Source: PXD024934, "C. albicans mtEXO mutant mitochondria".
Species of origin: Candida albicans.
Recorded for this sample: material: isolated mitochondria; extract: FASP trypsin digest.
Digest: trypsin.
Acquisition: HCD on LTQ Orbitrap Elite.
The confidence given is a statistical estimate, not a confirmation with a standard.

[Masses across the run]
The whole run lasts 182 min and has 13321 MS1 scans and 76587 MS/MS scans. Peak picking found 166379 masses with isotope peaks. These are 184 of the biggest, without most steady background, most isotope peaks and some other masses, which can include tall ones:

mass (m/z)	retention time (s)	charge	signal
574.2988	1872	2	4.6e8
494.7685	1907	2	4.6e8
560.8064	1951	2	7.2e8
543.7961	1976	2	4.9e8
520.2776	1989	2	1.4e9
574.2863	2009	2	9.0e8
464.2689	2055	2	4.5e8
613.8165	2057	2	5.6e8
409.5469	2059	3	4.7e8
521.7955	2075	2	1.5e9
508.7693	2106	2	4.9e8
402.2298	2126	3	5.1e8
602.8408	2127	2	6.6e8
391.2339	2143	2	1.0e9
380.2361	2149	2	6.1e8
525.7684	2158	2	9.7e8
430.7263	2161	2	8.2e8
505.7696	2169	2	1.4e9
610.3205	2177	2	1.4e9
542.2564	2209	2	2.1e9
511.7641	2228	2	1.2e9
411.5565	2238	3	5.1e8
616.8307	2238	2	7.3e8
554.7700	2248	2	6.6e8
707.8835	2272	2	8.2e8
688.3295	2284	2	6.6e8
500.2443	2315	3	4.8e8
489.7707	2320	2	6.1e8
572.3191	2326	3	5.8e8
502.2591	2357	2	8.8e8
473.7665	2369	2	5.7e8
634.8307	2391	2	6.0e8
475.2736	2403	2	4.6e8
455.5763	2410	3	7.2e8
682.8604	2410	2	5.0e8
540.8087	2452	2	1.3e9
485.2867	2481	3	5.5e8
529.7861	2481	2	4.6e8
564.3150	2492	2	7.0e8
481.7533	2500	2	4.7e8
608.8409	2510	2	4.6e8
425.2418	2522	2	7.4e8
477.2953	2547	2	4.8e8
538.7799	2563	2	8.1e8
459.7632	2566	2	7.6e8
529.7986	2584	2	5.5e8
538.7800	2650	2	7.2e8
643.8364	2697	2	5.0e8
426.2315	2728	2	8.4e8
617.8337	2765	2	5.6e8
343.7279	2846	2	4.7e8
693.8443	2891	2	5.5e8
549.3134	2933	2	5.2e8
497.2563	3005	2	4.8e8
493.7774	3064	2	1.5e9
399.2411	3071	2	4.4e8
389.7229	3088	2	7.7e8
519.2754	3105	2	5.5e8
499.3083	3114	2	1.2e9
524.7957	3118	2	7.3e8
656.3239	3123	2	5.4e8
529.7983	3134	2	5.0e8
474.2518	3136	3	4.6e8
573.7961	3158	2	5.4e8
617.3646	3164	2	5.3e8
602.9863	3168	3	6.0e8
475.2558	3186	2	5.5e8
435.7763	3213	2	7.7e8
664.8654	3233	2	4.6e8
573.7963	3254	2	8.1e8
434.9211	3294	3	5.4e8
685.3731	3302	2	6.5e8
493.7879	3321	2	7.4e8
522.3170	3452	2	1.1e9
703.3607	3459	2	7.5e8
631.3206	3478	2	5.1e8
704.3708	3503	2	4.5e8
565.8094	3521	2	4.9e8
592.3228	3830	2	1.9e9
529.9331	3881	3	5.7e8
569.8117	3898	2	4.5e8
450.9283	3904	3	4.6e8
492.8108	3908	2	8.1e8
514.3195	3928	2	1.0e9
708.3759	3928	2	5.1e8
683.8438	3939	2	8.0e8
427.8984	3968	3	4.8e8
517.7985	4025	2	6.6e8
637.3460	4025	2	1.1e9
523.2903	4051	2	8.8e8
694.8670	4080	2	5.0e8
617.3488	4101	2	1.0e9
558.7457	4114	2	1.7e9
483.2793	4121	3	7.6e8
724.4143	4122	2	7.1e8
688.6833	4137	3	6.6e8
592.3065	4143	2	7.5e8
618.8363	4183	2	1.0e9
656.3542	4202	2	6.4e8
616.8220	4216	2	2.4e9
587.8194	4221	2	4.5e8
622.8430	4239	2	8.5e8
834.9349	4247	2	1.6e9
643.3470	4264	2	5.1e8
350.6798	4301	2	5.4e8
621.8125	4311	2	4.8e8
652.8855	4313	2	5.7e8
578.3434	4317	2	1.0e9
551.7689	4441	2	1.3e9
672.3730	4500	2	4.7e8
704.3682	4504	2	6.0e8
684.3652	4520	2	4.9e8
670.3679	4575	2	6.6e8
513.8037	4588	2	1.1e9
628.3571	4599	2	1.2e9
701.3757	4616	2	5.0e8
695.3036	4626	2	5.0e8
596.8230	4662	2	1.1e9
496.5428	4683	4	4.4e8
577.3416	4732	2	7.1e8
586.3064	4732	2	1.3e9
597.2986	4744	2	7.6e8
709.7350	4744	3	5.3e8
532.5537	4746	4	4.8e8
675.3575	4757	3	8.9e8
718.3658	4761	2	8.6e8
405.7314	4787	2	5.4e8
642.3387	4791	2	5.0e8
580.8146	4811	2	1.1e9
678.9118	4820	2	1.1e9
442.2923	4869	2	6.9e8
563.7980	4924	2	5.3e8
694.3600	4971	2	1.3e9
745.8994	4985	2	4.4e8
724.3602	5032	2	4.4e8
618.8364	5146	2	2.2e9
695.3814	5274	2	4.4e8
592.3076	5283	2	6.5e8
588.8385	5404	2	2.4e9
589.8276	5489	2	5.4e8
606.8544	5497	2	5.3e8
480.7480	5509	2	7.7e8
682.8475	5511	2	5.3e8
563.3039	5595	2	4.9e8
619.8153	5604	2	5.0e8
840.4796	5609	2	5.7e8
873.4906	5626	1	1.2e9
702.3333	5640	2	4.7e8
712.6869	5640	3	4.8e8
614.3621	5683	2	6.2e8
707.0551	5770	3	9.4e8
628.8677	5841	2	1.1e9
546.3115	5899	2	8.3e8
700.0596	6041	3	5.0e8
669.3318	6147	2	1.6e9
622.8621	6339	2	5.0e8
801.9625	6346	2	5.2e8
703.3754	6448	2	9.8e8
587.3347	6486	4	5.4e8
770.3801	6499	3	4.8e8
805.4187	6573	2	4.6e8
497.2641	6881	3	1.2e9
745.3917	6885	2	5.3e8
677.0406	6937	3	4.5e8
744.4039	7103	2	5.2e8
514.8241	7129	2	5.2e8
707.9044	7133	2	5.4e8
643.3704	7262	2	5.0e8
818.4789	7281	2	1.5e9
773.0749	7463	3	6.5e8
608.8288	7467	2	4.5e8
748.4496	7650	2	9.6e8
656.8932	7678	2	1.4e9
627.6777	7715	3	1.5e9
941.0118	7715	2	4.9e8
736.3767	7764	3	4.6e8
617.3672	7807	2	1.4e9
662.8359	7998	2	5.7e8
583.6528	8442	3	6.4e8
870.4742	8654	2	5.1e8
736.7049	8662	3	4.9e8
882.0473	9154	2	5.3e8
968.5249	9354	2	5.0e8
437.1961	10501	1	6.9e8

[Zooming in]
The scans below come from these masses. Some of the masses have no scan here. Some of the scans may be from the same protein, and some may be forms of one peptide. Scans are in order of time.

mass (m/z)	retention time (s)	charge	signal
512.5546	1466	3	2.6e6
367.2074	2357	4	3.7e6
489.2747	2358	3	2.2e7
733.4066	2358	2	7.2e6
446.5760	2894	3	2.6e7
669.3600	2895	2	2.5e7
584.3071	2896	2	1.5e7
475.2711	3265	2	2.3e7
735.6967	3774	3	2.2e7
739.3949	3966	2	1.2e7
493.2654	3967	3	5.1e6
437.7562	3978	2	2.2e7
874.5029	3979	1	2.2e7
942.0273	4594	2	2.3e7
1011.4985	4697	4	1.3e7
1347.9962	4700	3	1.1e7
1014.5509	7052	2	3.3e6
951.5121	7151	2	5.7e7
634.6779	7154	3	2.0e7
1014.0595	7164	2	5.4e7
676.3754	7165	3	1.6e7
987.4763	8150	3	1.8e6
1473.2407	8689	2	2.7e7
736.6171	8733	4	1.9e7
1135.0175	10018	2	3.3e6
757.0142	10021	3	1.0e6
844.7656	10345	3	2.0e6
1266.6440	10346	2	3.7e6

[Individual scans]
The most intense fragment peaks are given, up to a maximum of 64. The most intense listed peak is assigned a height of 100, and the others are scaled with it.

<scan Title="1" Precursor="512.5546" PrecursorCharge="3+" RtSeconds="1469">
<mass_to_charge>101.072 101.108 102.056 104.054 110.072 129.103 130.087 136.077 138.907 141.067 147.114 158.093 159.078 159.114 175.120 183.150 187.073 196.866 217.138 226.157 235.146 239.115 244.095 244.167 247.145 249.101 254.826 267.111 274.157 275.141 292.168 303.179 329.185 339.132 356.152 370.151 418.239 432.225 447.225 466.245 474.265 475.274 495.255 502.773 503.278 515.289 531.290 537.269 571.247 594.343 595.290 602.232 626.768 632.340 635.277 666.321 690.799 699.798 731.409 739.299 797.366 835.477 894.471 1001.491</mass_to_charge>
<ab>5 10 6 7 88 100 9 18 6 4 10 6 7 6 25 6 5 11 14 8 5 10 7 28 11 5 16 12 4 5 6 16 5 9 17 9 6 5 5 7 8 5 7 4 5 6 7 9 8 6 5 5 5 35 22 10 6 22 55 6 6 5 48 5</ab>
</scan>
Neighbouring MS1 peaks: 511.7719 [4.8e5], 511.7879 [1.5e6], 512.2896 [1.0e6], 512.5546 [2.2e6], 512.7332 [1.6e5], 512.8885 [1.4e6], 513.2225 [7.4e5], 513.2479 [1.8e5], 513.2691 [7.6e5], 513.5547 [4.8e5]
Hits: unassigned

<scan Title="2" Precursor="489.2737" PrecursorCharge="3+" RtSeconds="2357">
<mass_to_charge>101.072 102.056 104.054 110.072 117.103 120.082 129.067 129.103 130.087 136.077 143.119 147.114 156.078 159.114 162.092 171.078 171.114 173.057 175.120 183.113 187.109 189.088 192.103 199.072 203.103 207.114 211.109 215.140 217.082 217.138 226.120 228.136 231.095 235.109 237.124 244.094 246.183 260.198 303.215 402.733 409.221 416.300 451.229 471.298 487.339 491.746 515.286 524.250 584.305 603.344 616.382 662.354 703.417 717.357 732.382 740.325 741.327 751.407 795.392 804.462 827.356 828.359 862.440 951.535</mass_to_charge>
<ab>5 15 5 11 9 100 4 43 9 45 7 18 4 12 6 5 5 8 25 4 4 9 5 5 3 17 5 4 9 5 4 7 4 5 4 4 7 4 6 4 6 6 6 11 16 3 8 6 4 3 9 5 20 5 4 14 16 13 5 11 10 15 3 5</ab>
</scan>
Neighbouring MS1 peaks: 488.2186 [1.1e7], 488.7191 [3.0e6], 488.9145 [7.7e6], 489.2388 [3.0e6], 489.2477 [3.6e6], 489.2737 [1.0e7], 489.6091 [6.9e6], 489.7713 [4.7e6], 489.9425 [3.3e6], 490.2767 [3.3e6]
Hits:
* KAVSEFTSEAIKR (prob. 0.99)
Source protein: Acetolactate synthase (ILV2, A0A1D8PJF9)
Annotated peaks: imm. F 120.082 | y1 175.120 | y6 703.417 | y4 487.339 | imm. E 102.056 | y7 804.462 | y5 616.382 | b5 515.286 | y3 416.300 | y2 303.215 | b6 662.354 | y8 951.535 | y10(2+) 584.305 | b2-17 183.113 | y7(2+) 402.733

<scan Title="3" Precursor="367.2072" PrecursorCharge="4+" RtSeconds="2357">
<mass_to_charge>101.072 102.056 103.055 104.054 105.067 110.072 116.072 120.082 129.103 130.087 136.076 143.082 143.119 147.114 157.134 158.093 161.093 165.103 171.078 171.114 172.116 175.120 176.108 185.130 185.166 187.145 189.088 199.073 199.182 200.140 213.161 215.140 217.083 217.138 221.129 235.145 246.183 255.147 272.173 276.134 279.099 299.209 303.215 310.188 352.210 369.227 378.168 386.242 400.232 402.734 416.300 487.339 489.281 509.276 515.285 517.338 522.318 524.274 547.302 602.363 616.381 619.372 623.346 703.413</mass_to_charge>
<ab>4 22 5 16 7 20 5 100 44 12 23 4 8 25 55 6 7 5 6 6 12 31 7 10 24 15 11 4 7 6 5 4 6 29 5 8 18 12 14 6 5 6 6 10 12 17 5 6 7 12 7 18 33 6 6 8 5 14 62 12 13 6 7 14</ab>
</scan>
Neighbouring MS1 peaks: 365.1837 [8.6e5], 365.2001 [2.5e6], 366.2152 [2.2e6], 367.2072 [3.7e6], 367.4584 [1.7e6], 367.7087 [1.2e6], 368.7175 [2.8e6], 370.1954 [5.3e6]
The same neutral mass as scan 2, in a different charge state and at about the same time. Recurring here: that scan's b5, y1, y2, y3, y4, y5, y6 and y7(2+).
Hits:
* KAVSEFTSEAIKR (prob. 0.99)
Source protein: Acetolactate synthase (ILV2, A0A1D8PJF9)
Annotated peaks: imm. F 120.082 | y1 175.120 | imm. E 102.056 | y4 487.339 | y6 703.413 | y5 616.381 | y6(2+) 352.210 | y7(2+) 402.734 | y6(3+) 235.145 | y3 416.300 | b5 515.285 | b3 299.209 | y2 303.215 | b2 200.140 | b4 386.242 | y1-17 158.093 | EFT internal 378.168

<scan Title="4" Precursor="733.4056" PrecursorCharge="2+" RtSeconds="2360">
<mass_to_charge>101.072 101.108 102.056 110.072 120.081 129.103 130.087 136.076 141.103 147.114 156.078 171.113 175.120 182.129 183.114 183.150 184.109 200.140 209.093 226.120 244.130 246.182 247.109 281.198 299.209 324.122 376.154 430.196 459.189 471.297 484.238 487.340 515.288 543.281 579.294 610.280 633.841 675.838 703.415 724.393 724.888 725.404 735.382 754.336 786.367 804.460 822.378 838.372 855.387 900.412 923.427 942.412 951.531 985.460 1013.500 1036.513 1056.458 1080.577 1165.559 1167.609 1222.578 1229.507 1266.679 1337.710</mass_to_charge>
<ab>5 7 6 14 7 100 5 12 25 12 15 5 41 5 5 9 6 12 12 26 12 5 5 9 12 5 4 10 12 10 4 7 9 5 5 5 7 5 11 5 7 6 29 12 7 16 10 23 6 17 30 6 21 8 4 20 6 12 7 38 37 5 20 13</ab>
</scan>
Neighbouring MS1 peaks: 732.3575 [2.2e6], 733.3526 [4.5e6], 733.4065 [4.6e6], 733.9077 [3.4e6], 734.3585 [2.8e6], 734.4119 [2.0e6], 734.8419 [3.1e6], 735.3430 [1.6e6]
The same neutral mass as scan 2, at another charge and at about the same time. Recurring here: scan 2's b5, y1, y4, y6, y7 and y8.
Hits:
* KAVSEFTSEAIKR (prob. 0.99)
Source protein: Acetolactate synthase (ILV2, A0A1D8PJF9)
Annotated peaks: y1 175.120 | y10 1167.609 | y8 951.531 | y11 1266.679 | y7 804.460 | y12 1337.710 | b3 299.209 | y9 1080.577 | b2 200.140 | y6 703.415 | b3-18 281.198 | b5 515.288 | a1 101.108 | y11(2+) 633.841 | y4 487.340 | precursor-17(2+) 724.888 | imm. F 120.081 | imm. E 102.056 | b2-17 183.114 | precursor-18(2+) 724.393 | b2-18 182.129
Looks chimeric with: DKGEITNEQFER/2 at m/z 733.35, with b2 244.130 | b4 430.196 | b5 543.281 | y4 579.294 | y6 822.378 | y7 923.427 | y8 1036.513 | y9 1165.559 | y10 1222.578

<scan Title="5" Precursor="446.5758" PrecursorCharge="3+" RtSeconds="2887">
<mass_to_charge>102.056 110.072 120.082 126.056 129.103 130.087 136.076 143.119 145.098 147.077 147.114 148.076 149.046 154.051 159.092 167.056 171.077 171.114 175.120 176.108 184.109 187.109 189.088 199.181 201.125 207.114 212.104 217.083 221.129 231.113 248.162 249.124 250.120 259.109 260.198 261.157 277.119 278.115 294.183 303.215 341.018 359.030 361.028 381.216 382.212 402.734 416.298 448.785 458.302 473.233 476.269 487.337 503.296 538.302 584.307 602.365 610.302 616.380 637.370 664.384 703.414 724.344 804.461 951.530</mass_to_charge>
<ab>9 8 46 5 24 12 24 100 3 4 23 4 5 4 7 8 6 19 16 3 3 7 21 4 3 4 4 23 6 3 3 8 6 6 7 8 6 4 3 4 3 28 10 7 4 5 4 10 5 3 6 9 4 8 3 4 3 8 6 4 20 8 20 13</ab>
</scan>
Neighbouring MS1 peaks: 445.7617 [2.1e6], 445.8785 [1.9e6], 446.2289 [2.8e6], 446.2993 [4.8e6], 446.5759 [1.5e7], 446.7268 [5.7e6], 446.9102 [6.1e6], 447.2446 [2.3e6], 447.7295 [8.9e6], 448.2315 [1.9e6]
Against scan 4, the neutral mass is about 128.09 Da lighter. The peaks in common include scan 4's y1, y4, y6, y7 and y8. Moved by the same mass: that scan's b3 to 171.114 (b2 here).
Hits:
* AVSEFTSEAIKR (prob. 0.99)
Source protein: Acetolactate synthase (ILV2, A0A1D8PJF9)
Annotated peaks: a2 143.119 | imm. F 120.082 | SE internal 217.083 | TS internal 189.088 | y7 804.461 | y6 703.414 | b2 171.114 | y1 175.120 | y8 951.530 | imm. E 102.056 | y4 487.337 | y5 616.380 | FT internal 249.124 | VS internal 187.109 | EF internal 277.119 | FT-28 internal 221.129 | y8(2+) 476.269 | TS-18 internal 171.077 | EF-18 internal 259.109 | y7(2+) 402.734 | y3 416.298 | y2 303.215 | FT-18 internal 231.113 | y10(2+) 584.307

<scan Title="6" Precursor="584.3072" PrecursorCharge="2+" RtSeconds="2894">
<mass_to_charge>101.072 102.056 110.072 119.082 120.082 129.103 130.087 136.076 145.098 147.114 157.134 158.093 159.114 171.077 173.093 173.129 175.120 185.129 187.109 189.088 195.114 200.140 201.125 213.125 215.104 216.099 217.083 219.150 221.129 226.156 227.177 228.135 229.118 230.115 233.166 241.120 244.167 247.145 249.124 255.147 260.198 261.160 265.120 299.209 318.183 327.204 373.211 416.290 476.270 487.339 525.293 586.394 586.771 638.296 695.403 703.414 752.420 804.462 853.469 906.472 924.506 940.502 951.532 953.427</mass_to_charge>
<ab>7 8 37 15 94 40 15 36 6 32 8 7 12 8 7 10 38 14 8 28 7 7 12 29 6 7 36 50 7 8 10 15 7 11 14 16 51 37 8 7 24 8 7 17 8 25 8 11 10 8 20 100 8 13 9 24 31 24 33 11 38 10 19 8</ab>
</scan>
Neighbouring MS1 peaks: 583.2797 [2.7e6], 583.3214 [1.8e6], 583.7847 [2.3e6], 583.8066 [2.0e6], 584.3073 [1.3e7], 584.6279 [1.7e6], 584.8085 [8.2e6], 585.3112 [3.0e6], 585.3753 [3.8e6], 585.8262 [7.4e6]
Relative to scan 5, the neutral mass is about 170.11 Da lighter. The two peak together, so the shorter may have broken off the longer in the ion source. The peaks in common include that scan's y1, y4, y6, y7, y8 and y8(2+).
Hits:
* SEFTSEAIKR (prob. 0.99)
Source protein: Acetolactate synthase (ILV2, A0A1D8PJF9)
Annotated peaks: imm. F 120.082 | y1 175.120 | b2 217.083 | a2 189.088 | y7 804.462 | y6 703.414 | y8 951.532 | y8(2+) 476.270 | imm. E 102.056 | y4 487.339 | y1-17 158.093

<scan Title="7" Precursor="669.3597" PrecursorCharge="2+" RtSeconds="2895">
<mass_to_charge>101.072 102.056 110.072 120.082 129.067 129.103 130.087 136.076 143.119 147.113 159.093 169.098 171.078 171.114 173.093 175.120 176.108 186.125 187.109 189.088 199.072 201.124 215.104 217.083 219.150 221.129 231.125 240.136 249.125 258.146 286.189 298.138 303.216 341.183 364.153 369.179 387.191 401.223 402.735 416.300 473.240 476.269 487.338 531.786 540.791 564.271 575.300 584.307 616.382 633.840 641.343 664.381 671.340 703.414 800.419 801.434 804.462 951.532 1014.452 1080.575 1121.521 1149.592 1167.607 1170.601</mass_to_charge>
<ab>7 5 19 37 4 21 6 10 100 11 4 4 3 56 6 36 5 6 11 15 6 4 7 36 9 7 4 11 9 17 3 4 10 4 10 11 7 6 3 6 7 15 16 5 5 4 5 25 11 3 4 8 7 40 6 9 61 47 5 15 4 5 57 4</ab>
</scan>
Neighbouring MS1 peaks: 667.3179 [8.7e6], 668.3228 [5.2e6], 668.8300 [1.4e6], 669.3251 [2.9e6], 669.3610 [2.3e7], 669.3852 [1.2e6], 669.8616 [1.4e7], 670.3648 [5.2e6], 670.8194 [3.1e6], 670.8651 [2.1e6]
The same neutral mass as scan 5, at another charge and at about the same time. Shared peaks include scan 5's y4, y5, y6, y7, y7(2+), y8, y8(2+) and y10(2+).
Hits:
* AVSEFTSEAIKR (prob. 0.99)
Source protein: Acetolactate synthase (ILV2, A0A1D8PJF9)
Annotated peaks: a2 143.119 | y7 804.462 | y10 1167.607 | b2 171.114 | y8 951.532 | y6 703.414 | imm. F 120.082 | SE internal 217.083 | y1 175.120 | y10(2+) 584.307 | b3 258.146 | y4 487.338 | TS internal 189.088 | y8(2+) 476.269 | y9 1080.575 | y5 616.382 | b3-18 240.136 | VS internal 187.109 | b4-18 369.179 | y2 303.216 | SEF internal 364.153 | FT internal 249.125 | FT-28 internal 221.129 | b4 387.191 | y3 416.300 | SE-18 internal 199.072 | y10-18(2+) 575.300 | imm. E 102.056 | y9-18(2+) 531.786 | y10-18 1149.592 | y9(2+) 540.791 | VS-18 internal 169.098 | y11(2+) 633.840 | y2-17 286.189 | y7(2+) 402.735 | TS-18 internal 171.078

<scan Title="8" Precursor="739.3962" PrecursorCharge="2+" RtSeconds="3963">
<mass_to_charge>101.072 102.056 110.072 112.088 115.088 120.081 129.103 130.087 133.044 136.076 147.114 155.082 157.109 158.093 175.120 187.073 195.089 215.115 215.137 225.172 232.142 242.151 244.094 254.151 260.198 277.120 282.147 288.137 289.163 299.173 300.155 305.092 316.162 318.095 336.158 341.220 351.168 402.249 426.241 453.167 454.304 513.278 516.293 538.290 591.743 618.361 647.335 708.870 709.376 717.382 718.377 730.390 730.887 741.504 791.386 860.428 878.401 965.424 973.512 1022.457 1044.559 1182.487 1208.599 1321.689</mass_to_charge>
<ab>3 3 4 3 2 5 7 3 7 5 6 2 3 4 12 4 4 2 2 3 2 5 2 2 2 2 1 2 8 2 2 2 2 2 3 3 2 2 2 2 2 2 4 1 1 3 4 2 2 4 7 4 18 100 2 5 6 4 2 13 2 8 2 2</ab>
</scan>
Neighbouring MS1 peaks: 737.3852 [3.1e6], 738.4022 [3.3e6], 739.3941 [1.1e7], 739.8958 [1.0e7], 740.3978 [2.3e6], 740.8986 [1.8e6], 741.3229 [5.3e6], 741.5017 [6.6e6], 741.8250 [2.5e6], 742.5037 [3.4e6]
Hits:
* RINEAFEIATTGR (prob. 0.99)
Source protein: Acetolactate synthase (ILV2, A0A1D8PJF9)
Annotated peaks: precursor-17(2+) 730.887 | y1 175.120 | b7 860.428 | imm. F 120.081 | y1-17 158.093 | precursor-18(2+) 730.390 | y6 618.361 | imm. R-17 112.088 | imm. E 102.056 | y1-18 157.109 | y12 1321.689 | b4 513.278 | y2 232.142 | y11 1208.599 | b9 1044.559 | b8 973.512 | y3-17 316.162 | y2-17 215.115

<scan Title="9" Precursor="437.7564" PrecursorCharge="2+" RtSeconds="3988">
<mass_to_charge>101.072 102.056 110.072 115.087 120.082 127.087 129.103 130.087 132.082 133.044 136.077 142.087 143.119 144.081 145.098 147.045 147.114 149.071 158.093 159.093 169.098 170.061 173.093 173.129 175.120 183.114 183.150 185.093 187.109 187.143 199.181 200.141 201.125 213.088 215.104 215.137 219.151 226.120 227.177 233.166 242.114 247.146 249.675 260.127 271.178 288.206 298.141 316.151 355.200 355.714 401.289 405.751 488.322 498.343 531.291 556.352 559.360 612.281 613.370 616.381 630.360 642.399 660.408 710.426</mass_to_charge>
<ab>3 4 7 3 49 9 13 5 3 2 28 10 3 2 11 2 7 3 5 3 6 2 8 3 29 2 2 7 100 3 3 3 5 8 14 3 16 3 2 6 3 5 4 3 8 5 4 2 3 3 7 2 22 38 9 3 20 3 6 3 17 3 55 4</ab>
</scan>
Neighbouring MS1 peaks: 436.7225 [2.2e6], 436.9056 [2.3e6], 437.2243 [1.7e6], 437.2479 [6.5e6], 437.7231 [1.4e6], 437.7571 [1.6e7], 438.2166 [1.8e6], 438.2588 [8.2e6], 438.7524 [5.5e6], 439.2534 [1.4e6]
Hits:
* DVTASILR (prob. 0.99)
Source protein: Acetolactate synthase (ILV2, A0A1D8PJF9)
Annotated peaks: a2 187.109 | y6 660.408 | y1 175.120 | y4 488.322 | y5 559.360 | b2 215.104 | TA-28 internal 145.098 | y2-17 271.178 | TA internal 173.093 | y3 401.289 | y2 288.206 | VT internal 201.125 | y1-17 158.093 | b3-18 298.141 | TAS-18 internal 242.114 | IL-28 internal 199.181 | VT-28 internal 173.129 | y6-18 642.399 | TAS internal 260.127 | b3 316.151 | VT-18 internal 183.114 | IL internal 227.177

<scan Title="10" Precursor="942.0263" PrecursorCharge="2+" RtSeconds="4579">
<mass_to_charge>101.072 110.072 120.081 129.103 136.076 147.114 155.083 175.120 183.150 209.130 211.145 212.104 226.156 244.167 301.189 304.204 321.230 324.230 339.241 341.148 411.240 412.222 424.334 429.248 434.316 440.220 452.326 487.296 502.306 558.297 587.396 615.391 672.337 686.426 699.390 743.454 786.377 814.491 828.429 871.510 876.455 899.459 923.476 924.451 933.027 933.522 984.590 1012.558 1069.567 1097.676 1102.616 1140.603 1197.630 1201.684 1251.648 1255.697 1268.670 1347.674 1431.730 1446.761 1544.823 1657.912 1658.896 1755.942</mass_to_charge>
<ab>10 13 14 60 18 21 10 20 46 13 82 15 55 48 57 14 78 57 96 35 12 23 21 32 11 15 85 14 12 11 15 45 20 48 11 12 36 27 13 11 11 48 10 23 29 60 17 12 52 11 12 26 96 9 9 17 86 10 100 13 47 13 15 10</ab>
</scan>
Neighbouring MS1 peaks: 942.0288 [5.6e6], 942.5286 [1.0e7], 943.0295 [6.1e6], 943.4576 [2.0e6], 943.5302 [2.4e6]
Hits:
* KPIIYAGAGILNNEQGPK (prob. 0.99)
Source protein: Acetolactate synthase (ILV2, A0A1D8PJF9)
Annotated peaks: y14 1431.730 | b3 339.241 | y12 1197.630 | y13 1268.670 | b4 452.326 | PI internal 211.145 | b3-18 321.230 | precursor-17(2+) 933.522 | y1-18 129.103 | PII internal 324.230 | y3 301.189 | b2 226.156 | y10 1069.567 | y8 899.459 | y2 244.167 | b6 686.426 | y15 1544.823 | PI-28 internal 183.150 | b5 615.391 | y7 786.377 | y4 429.248 | precursor-18(2+) 933.027 | b8 814.491 | y11 1140.603 | y4-17 412.222 | y1 147.114 | a4 424.334 | y6 672.337 | imm. Y 136.076 | b10 984.590 | a5 587.396 | PIIY internal 487.296 | b2-17 209.130 | y16 1657.912 | b7 743.454 | y9 1012.558 | y4-18 411.240 | y5 558.297 | b11 1097.676 | b9 871.510 | b4-18 434.316 | imm. Q 101.072 | GP internal 155.083 | y13-17 1251.648

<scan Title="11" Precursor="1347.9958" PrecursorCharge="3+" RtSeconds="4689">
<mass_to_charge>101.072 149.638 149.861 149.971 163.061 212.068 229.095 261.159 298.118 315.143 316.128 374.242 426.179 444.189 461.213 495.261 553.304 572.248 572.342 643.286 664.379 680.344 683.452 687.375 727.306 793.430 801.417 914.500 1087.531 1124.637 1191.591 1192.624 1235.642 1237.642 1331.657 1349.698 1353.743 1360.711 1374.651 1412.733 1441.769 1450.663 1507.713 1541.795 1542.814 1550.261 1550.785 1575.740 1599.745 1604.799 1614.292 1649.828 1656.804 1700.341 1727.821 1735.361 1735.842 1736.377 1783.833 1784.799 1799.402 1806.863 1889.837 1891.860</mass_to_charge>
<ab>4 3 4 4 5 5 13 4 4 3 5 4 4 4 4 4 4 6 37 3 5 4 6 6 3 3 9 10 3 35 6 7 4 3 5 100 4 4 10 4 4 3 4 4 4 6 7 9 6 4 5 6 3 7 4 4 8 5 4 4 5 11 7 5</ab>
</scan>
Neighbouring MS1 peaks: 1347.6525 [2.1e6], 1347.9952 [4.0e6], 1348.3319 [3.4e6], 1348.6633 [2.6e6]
Hits:
* NNSQQATAQSTSRPQPSPAFNTADTSTQ(+0.98)PIINDPTLNK (prob. 0.65)
* NNSQQATAQSTSRPQPSPAFN(+0.98)TADTSTQPIINDPTLNK (prob. 0.20)
The site of the modification is ambiguous.
Source protein: Acetolactate synthase (ILV2, A0A1D8PJF9)
Annotated peaks under the best match: y5 572.342 | y10 1124.637 | b2 229.095 | y8 914.500 | b13 1374.651 | y7 801.417 | y33(2+) 1735.842 | y32(2+) 1700.341 | b15 1599.745 | y31(2+) 1649.828 | y6 687.375 | b5 572.248 | y29(2+) 1550.261 | y30(2+) 1614.292 | b3 316.128 | b2-17 212.068 | b3-18 298.118 | PIIND internal 553.304 | y2 261.159 | y3 374.242 | y14 1542.814 | b4 444.189 | y26(2+) 1412.733 | y29-17(2+) 1541.795 | imm. Q 101.072 | y13 1441.769 | b17 1783.833 | b4-18 426.179 | b6 643.286 | b7-17 727.306 | b28-18(2+) 1450.663

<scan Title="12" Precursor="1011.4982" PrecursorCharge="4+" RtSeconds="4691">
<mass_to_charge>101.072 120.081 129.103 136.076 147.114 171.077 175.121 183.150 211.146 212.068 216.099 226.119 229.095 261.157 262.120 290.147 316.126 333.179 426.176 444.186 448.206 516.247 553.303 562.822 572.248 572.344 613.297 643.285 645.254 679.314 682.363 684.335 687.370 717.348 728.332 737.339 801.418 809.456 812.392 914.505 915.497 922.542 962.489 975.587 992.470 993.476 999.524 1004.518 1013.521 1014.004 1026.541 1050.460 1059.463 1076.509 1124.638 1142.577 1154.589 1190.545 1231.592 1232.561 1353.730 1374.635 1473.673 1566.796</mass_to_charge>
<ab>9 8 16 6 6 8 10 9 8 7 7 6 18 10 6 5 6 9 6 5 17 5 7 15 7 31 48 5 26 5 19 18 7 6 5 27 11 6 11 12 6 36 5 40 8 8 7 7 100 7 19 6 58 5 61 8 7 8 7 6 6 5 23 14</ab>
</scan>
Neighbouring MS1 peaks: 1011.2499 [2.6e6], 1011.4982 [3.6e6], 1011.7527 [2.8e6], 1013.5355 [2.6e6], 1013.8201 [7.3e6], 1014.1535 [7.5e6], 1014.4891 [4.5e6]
Hits:
* NNSQQATAQSTSRPQPSPAFNTADTSTQPIINDPTLNK with an M+2 precursor (prob. 0.55)
* NNSQQATAQSTSRPQPSPAFN(+0.98)TADTSTQPIINDPTLNK with an M+1 precursor (prob. 0.25)
* NNSQQATAQSTSRPQ(+0.98)PSPAFNTADTSTQPIINDPTLNK with an M+1 precursor (prob. 0.05)
The extra dalton could be deamidation or an isotope peak.
Source protein: Acetolactate synthase (ILV2, A0A1D8PJF9)
Annotated peaks under the best match: y10 1124.638 | y5 572.344 | b2 229.095 | y1-18 129.103 | y10(2+) 562.822 | y8 914.505 | y7 801.418 | y2 261.157 | imm. Q 101.072 | imm. F 120.081 | b5 572.248 | b2-17 212.068 | PIIND internal 553.303 | y6 687.370 | y28(3+) 1004.518 | b4-18 426.176 | b3 316.126 | y1 147.114 | y12 1353.730 | b4 444.186 | b6 643.285 | b13-17(2+) 679.314 | b13 1374.635

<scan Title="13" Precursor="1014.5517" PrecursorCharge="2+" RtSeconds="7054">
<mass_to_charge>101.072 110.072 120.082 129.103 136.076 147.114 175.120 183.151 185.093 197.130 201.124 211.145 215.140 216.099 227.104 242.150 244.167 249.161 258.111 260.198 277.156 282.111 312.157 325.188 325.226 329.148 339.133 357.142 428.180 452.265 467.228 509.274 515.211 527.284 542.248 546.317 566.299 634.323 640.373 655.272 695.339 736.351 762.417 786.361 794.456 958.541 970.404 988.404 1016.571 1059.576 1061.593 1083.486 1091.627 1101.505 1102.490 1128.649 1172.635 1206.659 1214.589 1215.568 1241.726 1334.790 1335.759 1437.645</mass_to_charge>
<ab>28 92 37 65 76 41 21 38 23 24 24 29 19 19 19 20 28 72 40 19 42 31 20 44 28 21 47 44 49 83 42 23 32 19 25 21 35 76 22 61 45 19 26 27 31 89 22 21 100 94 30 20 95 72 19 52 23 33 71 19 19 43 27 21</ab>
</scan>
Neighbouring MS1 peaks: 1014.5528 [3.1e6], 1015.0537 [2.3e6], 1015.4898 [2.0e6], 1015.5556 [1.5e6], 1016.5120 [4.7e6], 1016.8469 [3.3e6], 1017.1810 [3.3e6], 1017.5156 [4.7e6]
Hits: no peptide assigned

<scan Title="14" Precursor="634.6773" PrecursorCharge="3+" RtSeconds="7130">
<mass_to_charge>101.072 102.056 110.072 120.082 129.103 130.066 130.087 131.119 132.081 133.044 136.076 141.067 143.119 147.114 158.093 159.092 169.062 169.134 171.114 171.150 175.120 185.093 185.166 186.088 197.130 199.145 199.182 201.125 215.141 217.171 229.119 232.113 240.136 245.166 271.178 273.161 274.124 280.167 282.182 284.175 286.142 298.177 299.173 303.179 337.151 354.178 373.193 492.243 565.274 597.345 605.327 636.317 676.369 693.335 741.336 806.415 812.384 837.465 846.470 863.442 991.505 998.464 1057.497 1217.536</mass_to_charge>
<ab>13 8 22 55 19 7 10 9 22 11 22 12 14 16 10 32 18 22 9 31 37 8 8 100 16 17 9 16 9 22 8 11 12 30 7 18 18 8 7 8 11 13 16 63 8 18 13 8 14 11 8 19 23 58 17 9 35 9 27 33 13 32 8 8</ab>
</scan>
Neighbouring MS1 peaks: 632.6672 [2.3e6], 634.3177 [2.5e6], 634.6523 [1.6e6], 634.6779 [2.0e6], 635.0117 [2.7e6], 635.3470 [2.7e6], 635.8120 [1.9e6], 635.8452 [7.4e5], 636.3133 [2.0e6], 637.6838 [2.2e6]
Hits:
* ANIPVTTTLQGLGAFDQR (prob. 0.99)
Source protein: Acetolactate synthase (ILV2, A0A1D8PJF9)
Annotated peaks: b2 186.088 | y2 303.179 | y6 693.335 | imm. F 120.082 | y1 175.120 | y8 863.442 | y5 636.317 | b2-17 169.062 | b3 299.173 | y4 565.274 | PVT internal 298.177 | imm. Q 101.072 | y9 991.505 | a2 158.093 | y7 806.415 | PVT-18 internal 280.167 | a3 271.178

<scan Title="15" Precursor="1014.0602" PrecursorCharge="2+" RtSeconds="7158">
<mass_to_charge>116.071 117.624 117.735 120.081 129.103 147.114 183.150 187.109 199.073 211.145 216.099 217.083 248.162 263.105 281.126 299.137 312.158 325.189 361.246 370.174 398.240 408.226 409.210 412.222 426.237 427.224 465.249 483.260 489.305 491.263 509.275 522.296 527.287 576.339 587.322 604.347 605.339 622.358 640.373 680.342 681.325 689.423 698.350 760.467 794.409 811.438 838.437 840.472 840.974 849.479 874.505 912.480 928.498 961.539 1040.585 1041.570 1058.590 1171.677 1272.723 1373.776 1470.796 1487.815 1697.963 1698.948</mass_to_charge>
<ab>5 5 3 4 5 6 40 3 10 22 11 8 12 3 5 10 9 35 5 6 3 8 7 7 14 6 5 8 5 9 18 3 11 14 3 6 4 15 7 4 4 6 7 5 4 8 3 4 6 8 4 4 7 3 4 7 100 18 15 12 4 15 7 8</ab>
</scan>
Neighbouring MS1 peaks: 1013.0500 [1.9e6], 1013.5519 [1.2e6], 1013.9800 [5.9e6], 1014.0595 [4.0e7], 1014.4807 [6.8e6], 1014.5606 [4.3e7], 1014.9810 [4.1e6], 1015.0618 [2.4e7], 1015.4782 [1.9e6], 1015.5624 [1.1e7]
Hits:
* ESIPINTTLPSNALSQITK (prob. 0.99)
Source protein: Acetolactate synthase (ILV2, A0A1D8PJF9)
Annotated peaks: y10 1058.590 | IP-28 internal 183.150 | PIN internal 325.189 | IP internal 211.145 | y11 1171.677 | y12 1272.723 | y14 1487.815 | y5 576.339 | PINT internal 426.237 | y2 248.162 | y13 1373.776 | NT internal 216.099 | PINTT internal 527.287 | b2-18 199.073 | PSN internal 299.137 | b3-18 312.158 | y16(2+) 849.479 | PSNAL internal 483.260 | b2 217.083 | PINTTL internal 640.373 | y10-17 1041.570 | b4-18 409.210 | y16 1697.963 | LPSN internal 412.222 | y16-17(2+) 840.974 | PSNA internal 370.174 | b4 427.224 | y6 689.423 | y1 147.114 | y1-18 129.103 | PSN-18 internal 281.126 | y4 489.305 | y7 760.467 | y3 361.246 | y14-17 1470.796 | y10-18 1040.585 | y8 874.505 | y16-18(2+) 840.472 | y9 961.539 | b5-18 522.296 | b8-18 838.437

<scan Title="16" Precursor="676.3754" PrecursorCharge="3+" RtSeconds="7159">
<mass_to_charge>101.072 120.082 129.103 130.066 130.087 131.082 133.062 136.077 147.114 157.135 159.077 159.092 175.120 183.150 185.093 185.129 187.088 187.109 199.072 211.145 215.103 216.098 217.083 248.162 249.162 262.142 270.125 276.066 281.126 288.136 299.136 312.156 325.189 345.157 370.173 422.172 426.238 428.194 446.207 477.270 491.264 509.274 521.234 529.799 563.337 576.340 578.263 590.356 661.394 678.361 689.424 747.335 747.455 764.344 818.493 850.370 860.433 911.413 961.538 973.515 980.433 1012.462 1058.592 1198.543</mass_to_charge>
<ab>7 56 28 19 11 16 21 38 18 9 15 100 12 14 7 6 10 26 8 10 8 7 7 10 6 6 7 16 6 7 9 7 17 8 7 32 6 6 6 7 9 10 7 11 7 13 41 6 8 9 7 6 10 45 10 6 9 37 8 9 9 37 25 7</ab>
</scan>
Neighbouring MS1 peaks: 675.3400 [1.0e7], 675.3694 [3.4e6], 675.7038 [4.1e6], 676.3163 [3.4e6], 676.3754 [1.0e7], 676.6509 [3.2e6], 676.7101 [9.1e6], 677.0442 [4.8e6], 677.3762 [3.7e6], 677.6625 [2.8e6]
Same neutral mass as scan 15, in a different charge state and at about the same time. Shared peaks include scan 15's b2, y1, y2, y5, y6, y9 and y10.
Hits:
* ESIPINTTLPSNALSQITK (prob. 0.90)
Source protein: Acetolactate synthase (ILV2, A0A1D8PJF9)
Annotated peaks: y1-18 129.103 | y10 1058.592 | y1 147.114 | y5 576.340 | y10(2+) 529.799 | y1-17 130.087 | y2 248.162 | b2-18 199.072 | y9 961.538 | y6 689.424 | b2 217.083 | imm. Q 101.072 | b3-18 312.156

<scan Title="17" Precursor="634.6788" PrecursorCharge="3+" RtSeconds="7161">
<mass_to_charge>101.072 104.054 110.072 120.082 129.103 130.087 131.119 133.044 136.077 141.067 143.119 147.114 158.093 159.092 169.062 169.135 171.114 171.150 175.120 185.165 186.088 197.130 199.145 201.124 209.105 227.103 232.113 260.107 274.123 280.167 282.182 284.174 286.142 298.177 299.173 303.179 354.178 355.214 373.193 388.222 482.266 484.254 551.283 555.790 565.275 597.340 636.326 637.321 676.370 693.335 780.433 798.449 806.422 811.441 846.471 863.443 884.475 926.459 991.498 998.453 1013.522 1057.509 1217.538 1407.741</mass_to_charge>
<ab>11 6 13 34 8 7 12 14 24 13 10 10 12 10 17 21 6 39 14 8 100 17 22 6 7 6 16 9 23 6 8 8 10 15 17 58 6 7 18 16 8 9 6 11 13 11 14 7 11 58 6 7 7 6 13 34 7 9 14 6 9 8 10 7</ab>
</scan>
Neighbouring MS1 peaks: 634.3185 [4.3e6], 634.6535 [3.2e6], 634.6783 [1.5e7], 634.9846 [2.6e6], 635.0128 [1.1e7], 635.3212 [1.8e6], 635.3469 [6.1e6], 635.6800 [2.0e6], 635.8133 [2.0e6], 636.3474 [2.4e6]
The same precursor as scan 14. Recurring here: that scan's b3, y1, y2, y4, y6, y7, y8 and y9.
Hits:
* ANIPVTTTLQGLGAFDQR (prob. 0.99)
Source protein: Acetolactate synthase (ILV2, A0A1D8PJF9)
Annotated peaks: b2 186.088 | y2 303.179 | y6 693.335 | imm. F 120.082 | y8 863.443 | PV-28 internal 169.135 | b2-17 169.062 | PV internal 197.130 | b3 299.173 | PVT internal 298.177 | y9 991.498 | y1 175.120 | y4 565.275 | a2 158.093 | imm. Q 101.072 | GL-28 internal 143.119 | b8 798.449 | y7 806.422 | y13 1407.741 | PVT-18 internal 280.167 | b8-18 780.433 | GL internal 171.114 | VT internal 201.124
Looks chimeric with: VVLC(+57.02)VLC(+57.02)MDDVIEAHK/3 at m/z 634.32, with y1 147.114 | b2 199.145 | y2 284.174 | y3 355.214 | y4 484.254 | y5 597.340 | y7 811.441 | y8 926.459 | y9 1057.509 | y10 1217.538

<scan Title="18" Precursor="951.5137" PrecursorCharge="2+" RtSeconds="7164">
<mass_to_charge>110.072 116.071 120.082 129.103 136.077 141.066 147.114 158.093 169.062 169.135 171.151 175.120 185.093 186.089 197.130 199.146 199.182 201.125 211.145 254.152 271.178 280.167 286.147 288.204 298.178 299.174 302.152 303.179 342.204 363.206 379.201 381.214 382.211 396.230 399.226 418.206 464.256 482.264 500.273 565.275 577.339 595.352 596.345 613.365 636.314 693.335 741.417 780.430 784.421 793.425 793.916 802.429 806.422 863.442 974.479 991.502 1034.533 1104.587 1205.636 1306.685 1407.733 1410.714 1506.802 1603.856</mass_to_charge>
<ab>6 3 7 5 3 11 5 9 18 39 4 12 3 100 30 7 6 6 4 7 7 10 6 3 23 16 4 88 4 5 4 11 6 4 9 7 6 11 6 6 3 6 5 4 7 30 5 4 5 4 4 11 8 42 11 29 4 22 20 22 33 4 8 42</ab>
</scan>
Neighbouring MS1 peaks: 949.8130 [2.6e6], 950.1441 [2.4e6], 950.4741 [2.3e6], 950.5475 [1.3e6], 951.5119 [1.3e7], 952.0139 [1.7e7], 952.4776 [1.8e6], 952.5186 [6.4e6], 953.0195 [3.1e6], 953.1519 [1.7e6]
Same neutral mass as scan 17, in a different charge state and at about the same time. Shared peaks include scan 17's y1, y2, y4, y6, y7, y8, y9 and y13.
Hits:
* ANIPVTTTLQGLGAFDQR (prob. 0.99)
Source protein: Acetolactate synthase (ILV2, A0A1D8PJF9)
Annotated peaks: b2 186.089 | y2 303.179 | y15 1603.856 | y8 863.442 | PV-28 internal 169.135 | y13 1407.733 | PV internal 197.130 | y6 693.335 | y9 991.502 | PVT internal 298.178 | y10 1104.587 | y12 1306.685 | y11 1205.636 | b2-17 169.062 | b3 299.174 | y1 175.120 | y9-17 974.479 | y15(2+) 802.429 | PVT-18 internal 280.167 | PVTT internal 399.226 | a2 158.093 | y14 1506.802 | y7 806.422 | y3 418.206 | imm. F 120.082 | y5 636.314 | a3 271.178 | PVTTT internal 500.273 | y4 565.275 | VT internal 201.125 | b6 596.345 | y15-18(2+) 793.425 | IP internal 211.145 | b4-17 379.201 | y15-17(2+) 793.916 | b4 396.230 | b8-18 780.430

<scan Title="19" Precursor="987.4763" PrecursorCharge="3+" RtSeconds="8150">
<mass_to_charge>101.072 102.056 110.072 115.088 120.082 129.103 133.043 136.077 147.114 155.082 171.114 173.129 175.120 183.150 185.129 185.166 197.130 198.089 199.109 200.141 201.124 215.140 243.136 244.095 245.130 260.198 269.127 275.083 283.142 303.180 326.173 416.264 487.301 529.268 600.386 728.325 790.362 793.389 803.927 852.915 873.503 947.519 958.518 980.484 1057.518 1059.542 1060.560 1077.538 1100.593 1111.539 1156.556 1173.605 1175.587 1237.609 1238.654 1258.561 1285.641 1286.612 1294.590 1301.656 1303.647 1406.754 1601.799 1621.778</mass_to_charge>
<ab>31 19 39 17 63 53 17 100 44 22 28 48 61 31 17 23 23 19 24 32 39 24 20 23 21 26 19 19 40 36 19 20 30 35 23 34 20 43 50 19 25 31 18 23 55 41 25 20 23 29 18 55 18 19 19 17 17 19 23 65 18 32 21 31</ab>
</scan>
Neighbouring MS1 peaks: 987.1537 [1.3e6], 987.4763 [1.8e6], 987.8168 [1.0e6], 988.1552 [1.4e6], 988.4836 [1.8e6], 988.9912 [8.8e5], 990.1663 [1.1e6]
Hits:
* SLDM(+15.99)LGMHGSAAAN(+0.98)TAIQNADC(+57.02)IIALGAR with an M+1 precursor (prob. 0.75)
* SLDM(+15.99)LGMHGSAAANTAIQNADC(+57.02)IIALGAR with an M+2 precursor (prob. 0.10)
The extra dalton could be deamidation or an isotope peak.
Source protein: Acetolactate synthase (ILV2, A0A1D8PJF9)
Annotated peaks under the best match: y1 175.120 | y11 1173.605 | a2 173.129 | imm. H 110.072 | b2 201.124 | y3 303.180 | imm. Q 101.072 | y5 487.301 | y8 873.503 | y6 600.386 | y4 416.264 | imm. C(cam) 133.043 | b13 1258.561

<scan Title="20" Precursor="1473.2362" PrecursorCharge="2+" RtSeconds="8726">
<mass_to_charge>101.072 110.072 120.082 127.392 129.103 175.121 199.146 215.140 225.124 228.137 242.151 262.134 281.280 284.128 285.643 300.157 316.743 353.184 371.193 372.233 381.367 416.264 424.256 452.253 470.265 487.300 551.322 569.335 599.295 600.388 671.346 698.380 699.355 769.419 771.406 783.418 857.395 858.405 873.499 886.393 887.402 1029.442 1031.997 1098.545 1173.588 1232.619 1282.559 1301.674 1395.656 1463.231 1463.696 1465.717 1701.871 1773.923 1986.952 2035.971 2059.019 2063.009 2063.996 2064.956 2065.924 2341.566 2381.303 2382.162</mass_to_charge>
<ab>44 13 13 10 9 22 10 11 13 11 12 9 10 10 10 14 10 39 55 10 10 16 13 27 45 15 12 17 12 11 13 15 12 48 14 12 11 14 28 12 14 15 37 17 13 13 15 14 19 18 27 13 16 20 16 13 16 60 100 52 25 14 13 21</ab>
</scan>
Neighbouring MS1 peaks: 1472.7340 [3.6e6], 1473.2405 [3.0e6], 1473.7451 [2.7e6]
Hits:
* SLDMLGMHGSAAAN(+0.98)TAIQNADC(+57.02)IIALGAR with an M+2 precursor (prob. 0.65)
* ELQVVEAIPNELDQSHVDFLETSGFK with an M+1 precursor (prob. 0.10)
Source protein: Acetolactate synthase (ILV2, A0A1D8PJF9), if the peptide is right
Annotated peaks under the best match: y5-17 470.265 | imm. Q 101.072 | y8 873.499 | precursor-17(2+) 1463.696 | y1 175.121 | precursor-18(2+) 1463.231 | y22(2+) 1098.545 | y21 2059.019 | y4 416.264 | y16 1701.871 | y5 487.300 | b10 1029.442 | y12 1301.674 | y11 1173.588 | imm. H 110.072 | ALG internal 242.151 | b6-18 599.295 | y6 600.388

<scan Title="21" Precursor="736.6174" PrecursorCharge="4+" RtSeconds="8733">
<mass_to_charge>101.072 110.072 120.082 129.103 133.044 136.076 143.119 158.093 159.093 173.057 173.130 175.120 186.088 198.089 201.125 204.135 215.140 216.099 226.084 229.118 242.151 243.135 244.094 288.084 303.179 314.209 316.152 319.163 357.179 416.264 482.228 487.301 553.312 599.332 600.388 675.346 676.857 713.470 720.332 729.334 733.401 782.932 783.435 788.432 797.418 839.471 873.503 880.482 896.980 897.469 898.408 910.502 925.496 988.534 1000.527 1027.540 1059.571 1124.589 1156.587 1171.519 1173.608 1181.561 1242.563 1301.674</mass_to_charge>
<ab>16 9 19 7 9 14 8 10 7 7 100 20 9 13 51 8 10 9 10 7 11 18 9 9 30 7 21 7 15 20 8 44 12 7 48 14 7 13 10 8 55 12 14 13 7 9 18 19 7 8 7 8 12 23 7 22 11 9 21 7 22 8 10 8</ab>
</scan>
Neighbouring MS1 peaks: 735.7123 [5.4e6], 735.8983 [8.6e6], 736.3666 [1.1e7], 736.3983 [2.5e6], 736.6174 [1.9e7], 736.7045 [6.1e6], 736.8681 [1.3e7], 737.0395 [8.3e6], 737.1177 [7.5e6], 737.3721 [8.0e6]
Hits:
* SLDMLGMHGSAAANTAIQNADC(+57.02)IIALGAR with an M+1 precursor (prob. 0.99)
Source protein: Acetolactate synthase (ILV2, A0A1D8PJF9)
Annotated peaks: a2 173.130 | b2 201.125 | y6 600.388 | y5 487.301 | y3 303.179 | y9 988.534 | y11 1173.608 | y11-17 1156.587 | b3 316.152 | y1 175.120 | y4 416.264 | y8 873.503 | imm. Q 101.072 | y7 713.470 | NT-18 internal 198.089 | IQ internal 242.151 | y10 1059.571 | y1-17 158.093 | b15-18(2+) 720.332 | b13 1242.563 | imm. H 110.072 | AN internal 186.088 | NT internal 216.099 | imm. C(cam) 133.044 | b15(2+) 729.334 | y12 1301.674 | LD internal 229.118 | b12 1171.519

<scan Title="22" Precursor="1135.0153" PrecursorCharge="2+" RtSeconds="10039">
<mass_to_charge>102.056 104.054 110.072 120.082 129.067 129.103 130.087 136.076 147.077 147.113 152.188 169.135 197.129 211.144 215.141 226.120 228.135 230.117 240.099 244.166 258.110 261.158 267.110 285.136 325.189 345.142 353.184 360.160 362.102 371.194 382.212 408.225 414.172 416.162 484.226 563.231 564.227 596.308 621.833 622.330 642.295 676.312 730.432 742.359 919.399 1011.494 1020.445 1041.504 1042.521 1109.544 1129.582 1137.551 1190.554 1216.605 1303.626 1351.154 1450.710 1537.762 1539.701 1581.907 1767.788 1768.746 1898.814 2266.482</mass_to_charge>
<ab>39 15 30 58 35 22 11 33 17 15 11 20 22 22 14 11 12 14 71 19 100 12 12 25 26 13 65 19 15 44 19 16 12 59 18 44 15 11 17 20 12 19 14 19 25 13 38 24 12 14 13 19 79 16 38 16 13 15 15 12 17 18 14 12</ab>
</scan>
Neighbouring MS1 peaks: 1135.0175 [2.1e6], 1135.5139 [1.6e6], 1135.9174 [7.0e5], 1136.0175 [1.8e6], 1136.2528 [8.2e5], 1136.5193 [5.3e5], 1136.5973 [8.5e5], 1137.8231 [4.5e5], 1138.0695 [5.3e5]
Hits:
* EQLMDDSFIGLTGGEIFHEM (prob. 0.99)
Source protein: Acetolactate synthase (ILV2, A0A1D8PJF9)
Annotated peaks: b2 258.110 | y11 1190.554 | b2-18 240.099 | b3-18 353.184 | y3 416.162 | imm. F 120.082 | b3 371.194 | y4 563.231 | a1 102.056 | y12 1303.626 | y9 1020.445 | imm. H 110.072 | y8 919.399 | FH internal 285.136 | LT-18 internal 197.129 | LMD internal 360.160 | y5 676.312 | b4-18 484.226 | y16 1767.788 | imm. M 104.054 | MDD internal 362.102 | y14 1537.762 | LT internal 215.141 | y17 1898.814 | a2 230.117 | TGGE internal 345.142 | y13 1450.710 | FI internal 261.158 | HE internal 267.110

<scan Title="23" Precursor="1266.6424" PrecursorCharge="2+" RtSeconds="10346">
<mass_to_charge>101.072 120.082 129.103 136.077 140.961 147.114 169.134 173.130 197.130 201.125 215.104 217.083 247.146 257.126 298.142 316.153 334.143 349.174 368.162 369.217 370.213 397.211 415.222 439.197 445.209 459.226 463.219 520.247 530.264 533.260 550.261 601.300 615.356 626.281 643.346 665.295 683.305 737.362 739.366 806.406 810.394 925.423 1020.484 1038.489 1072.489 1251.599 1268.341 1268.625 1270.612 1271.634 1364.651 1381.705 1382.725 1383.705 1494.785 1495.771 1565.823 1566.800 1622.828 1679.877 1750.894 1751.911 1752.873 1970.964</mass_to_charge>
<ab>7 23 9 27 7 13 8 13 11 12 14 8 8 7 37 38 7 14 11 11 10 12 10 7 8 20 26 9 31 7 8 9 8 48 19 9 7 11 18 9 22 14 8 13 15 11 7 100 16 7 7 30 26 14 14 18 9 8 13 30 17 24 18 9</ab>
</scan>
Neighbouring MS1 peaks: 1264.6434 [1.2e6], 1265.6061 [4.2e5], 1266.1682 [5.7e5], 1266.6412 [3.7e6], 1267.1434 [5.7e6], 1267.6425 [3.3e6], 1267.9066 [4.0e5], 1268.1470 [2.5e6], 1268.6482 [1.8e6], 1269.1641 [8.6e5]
Hits:
* VDTVFGYAGGAILPVFDAIYNSDK (prob. 0.99)
Source protein: Acetolactate synthase (ILV2, A0A1D8PJF9)
Annotated peaks: y11 1268.625 | y5 626.281 | b3 316.153 | b3-18 298.142 | PVFDA internal 530.264 | y16 1679.877 | y12 1381.705 | imm. Y 136.077 | y4 463.219 | y17+i 1751.911 | imm. F 120.082 | y7 810.394 | PVFD internal 459.226 | PVFDAI internal 643.346 | y6 739.366 | y17 1750.894 | y9 1072.489 | y8 925.423 | y13 1494.785 | b2 215.104 | y3 349.174 | y15 1622.828 | b11 1038.489 | TV-28 internal 173.130 | y1 147.114 | b4-18 397.211 | TV internal 201.125 | PV internal 197.130 | y11-17 1251.599 | FGY internal 368.162 | b4 415.222 | y19 1970.964 | b6-18 601.300 | y14 1565.823 | y1-18 129.103 | VF internal 247.146 | b11-18 1020.484 | PV-28 internal 169.134 | y4-18 445.209 | DT internal 217.083 | y12-17 1364.651 | AGGA internal 257.126 | FGYA internal 439.197 | FDA internal 334.143

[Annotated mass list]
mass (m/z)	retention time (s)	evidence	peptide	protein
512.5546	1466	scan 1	unknown	-
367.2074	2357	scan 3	KAVSEFTSEAIKR	ILV2
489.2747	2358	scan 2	KAVSEFTSEAIKR	ILV2
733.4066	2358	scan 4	KAVSEFTSEAIKR	ILV2
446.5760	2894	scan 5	AVSEFTSEAIKR	ILV2
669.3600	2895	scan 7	AVSEFTSEAIKR	ILV2
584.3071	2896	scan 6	SEFTSEAIKR	ILV2
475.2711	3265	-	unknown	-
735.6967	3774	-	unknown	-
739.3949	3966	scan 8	RINEAFEIATTGR	ILV2
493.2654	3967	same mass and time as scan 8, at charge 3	RINEAFEIATTGR	ILV2
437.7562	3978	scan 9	DVTASILR	ILV2
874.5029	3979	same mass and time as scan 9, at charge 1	DVTASILR	ILV2
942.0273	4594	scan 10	KPIIYAGAGILNNEQGPK	ILV2
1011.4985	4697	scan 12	NNSQQATAQSTSRPQPSPAFNTADTSTQPIINDPTLNK with an M+2 precursor (uncertain)	ILV2
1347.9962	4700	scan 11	NNSQQATAQSTSRPQPSPAFNTADTSTQ(+0.98)PIINDPTLNK (site uncertain)	ILV2
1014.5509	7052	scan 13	unknown	-
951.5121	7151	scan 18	ANIPVTTTLQGLGAFDQR	ILV2
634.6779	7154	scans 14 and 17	ANIPVTTTLQGLGAFDQR	ILV2
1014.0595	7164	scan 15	ESIPINTTLPSNALSQITK	ILV2
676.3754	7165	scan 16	ESIPINTTLPSNALSQITK	ILV2
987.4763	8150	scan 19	SLDM(+15.99)LGMHGSAAAN(+0.98)TAIQNADC(+57.02)IIALGAR with an M+1 precursor (uncertain)	ILV2
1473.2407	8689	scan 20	SLDMLGMHGSAAAN(+0.98)TAIQNADC(+57.02)IIALGAR with an M+2 precursor (uncertain)	ILV2, if the peptide is right
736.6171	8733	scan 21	SLDMLGMHGSAAANTAIQNADC(+57.02)IIALGAR with an M+1 precursor	ILV2
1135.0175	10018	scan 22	EQLMDDSFIGLTGGEIFHEM	ILV2
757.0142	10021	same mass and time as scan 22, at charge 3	EQLMDDSFIGLTGGEIFHEM	ILV2
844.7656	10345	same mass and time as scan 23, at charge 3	VDTVFGYAGGAILPVFDAIYNSDK	ILV2
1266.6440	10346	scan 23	VDTVFGYAGGAILPVFDAIYNSDK	ILV2

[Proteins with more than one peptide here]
- Scans 2, 3, 4, 5, 6, 7, 8, 9, 10, 11, 12, 14, 15, 16, 17, 18, 19, 21, 22 and 23: 12 peptides of Acetolactate synthase (ILV2, A0A1D8PJF9). These scans cover residues 29-66, 78-97, 103-126, 225-237, 248-287, 297-314, 323-340 and 344-372 of its 683 residues. Scan 20 may belong here too.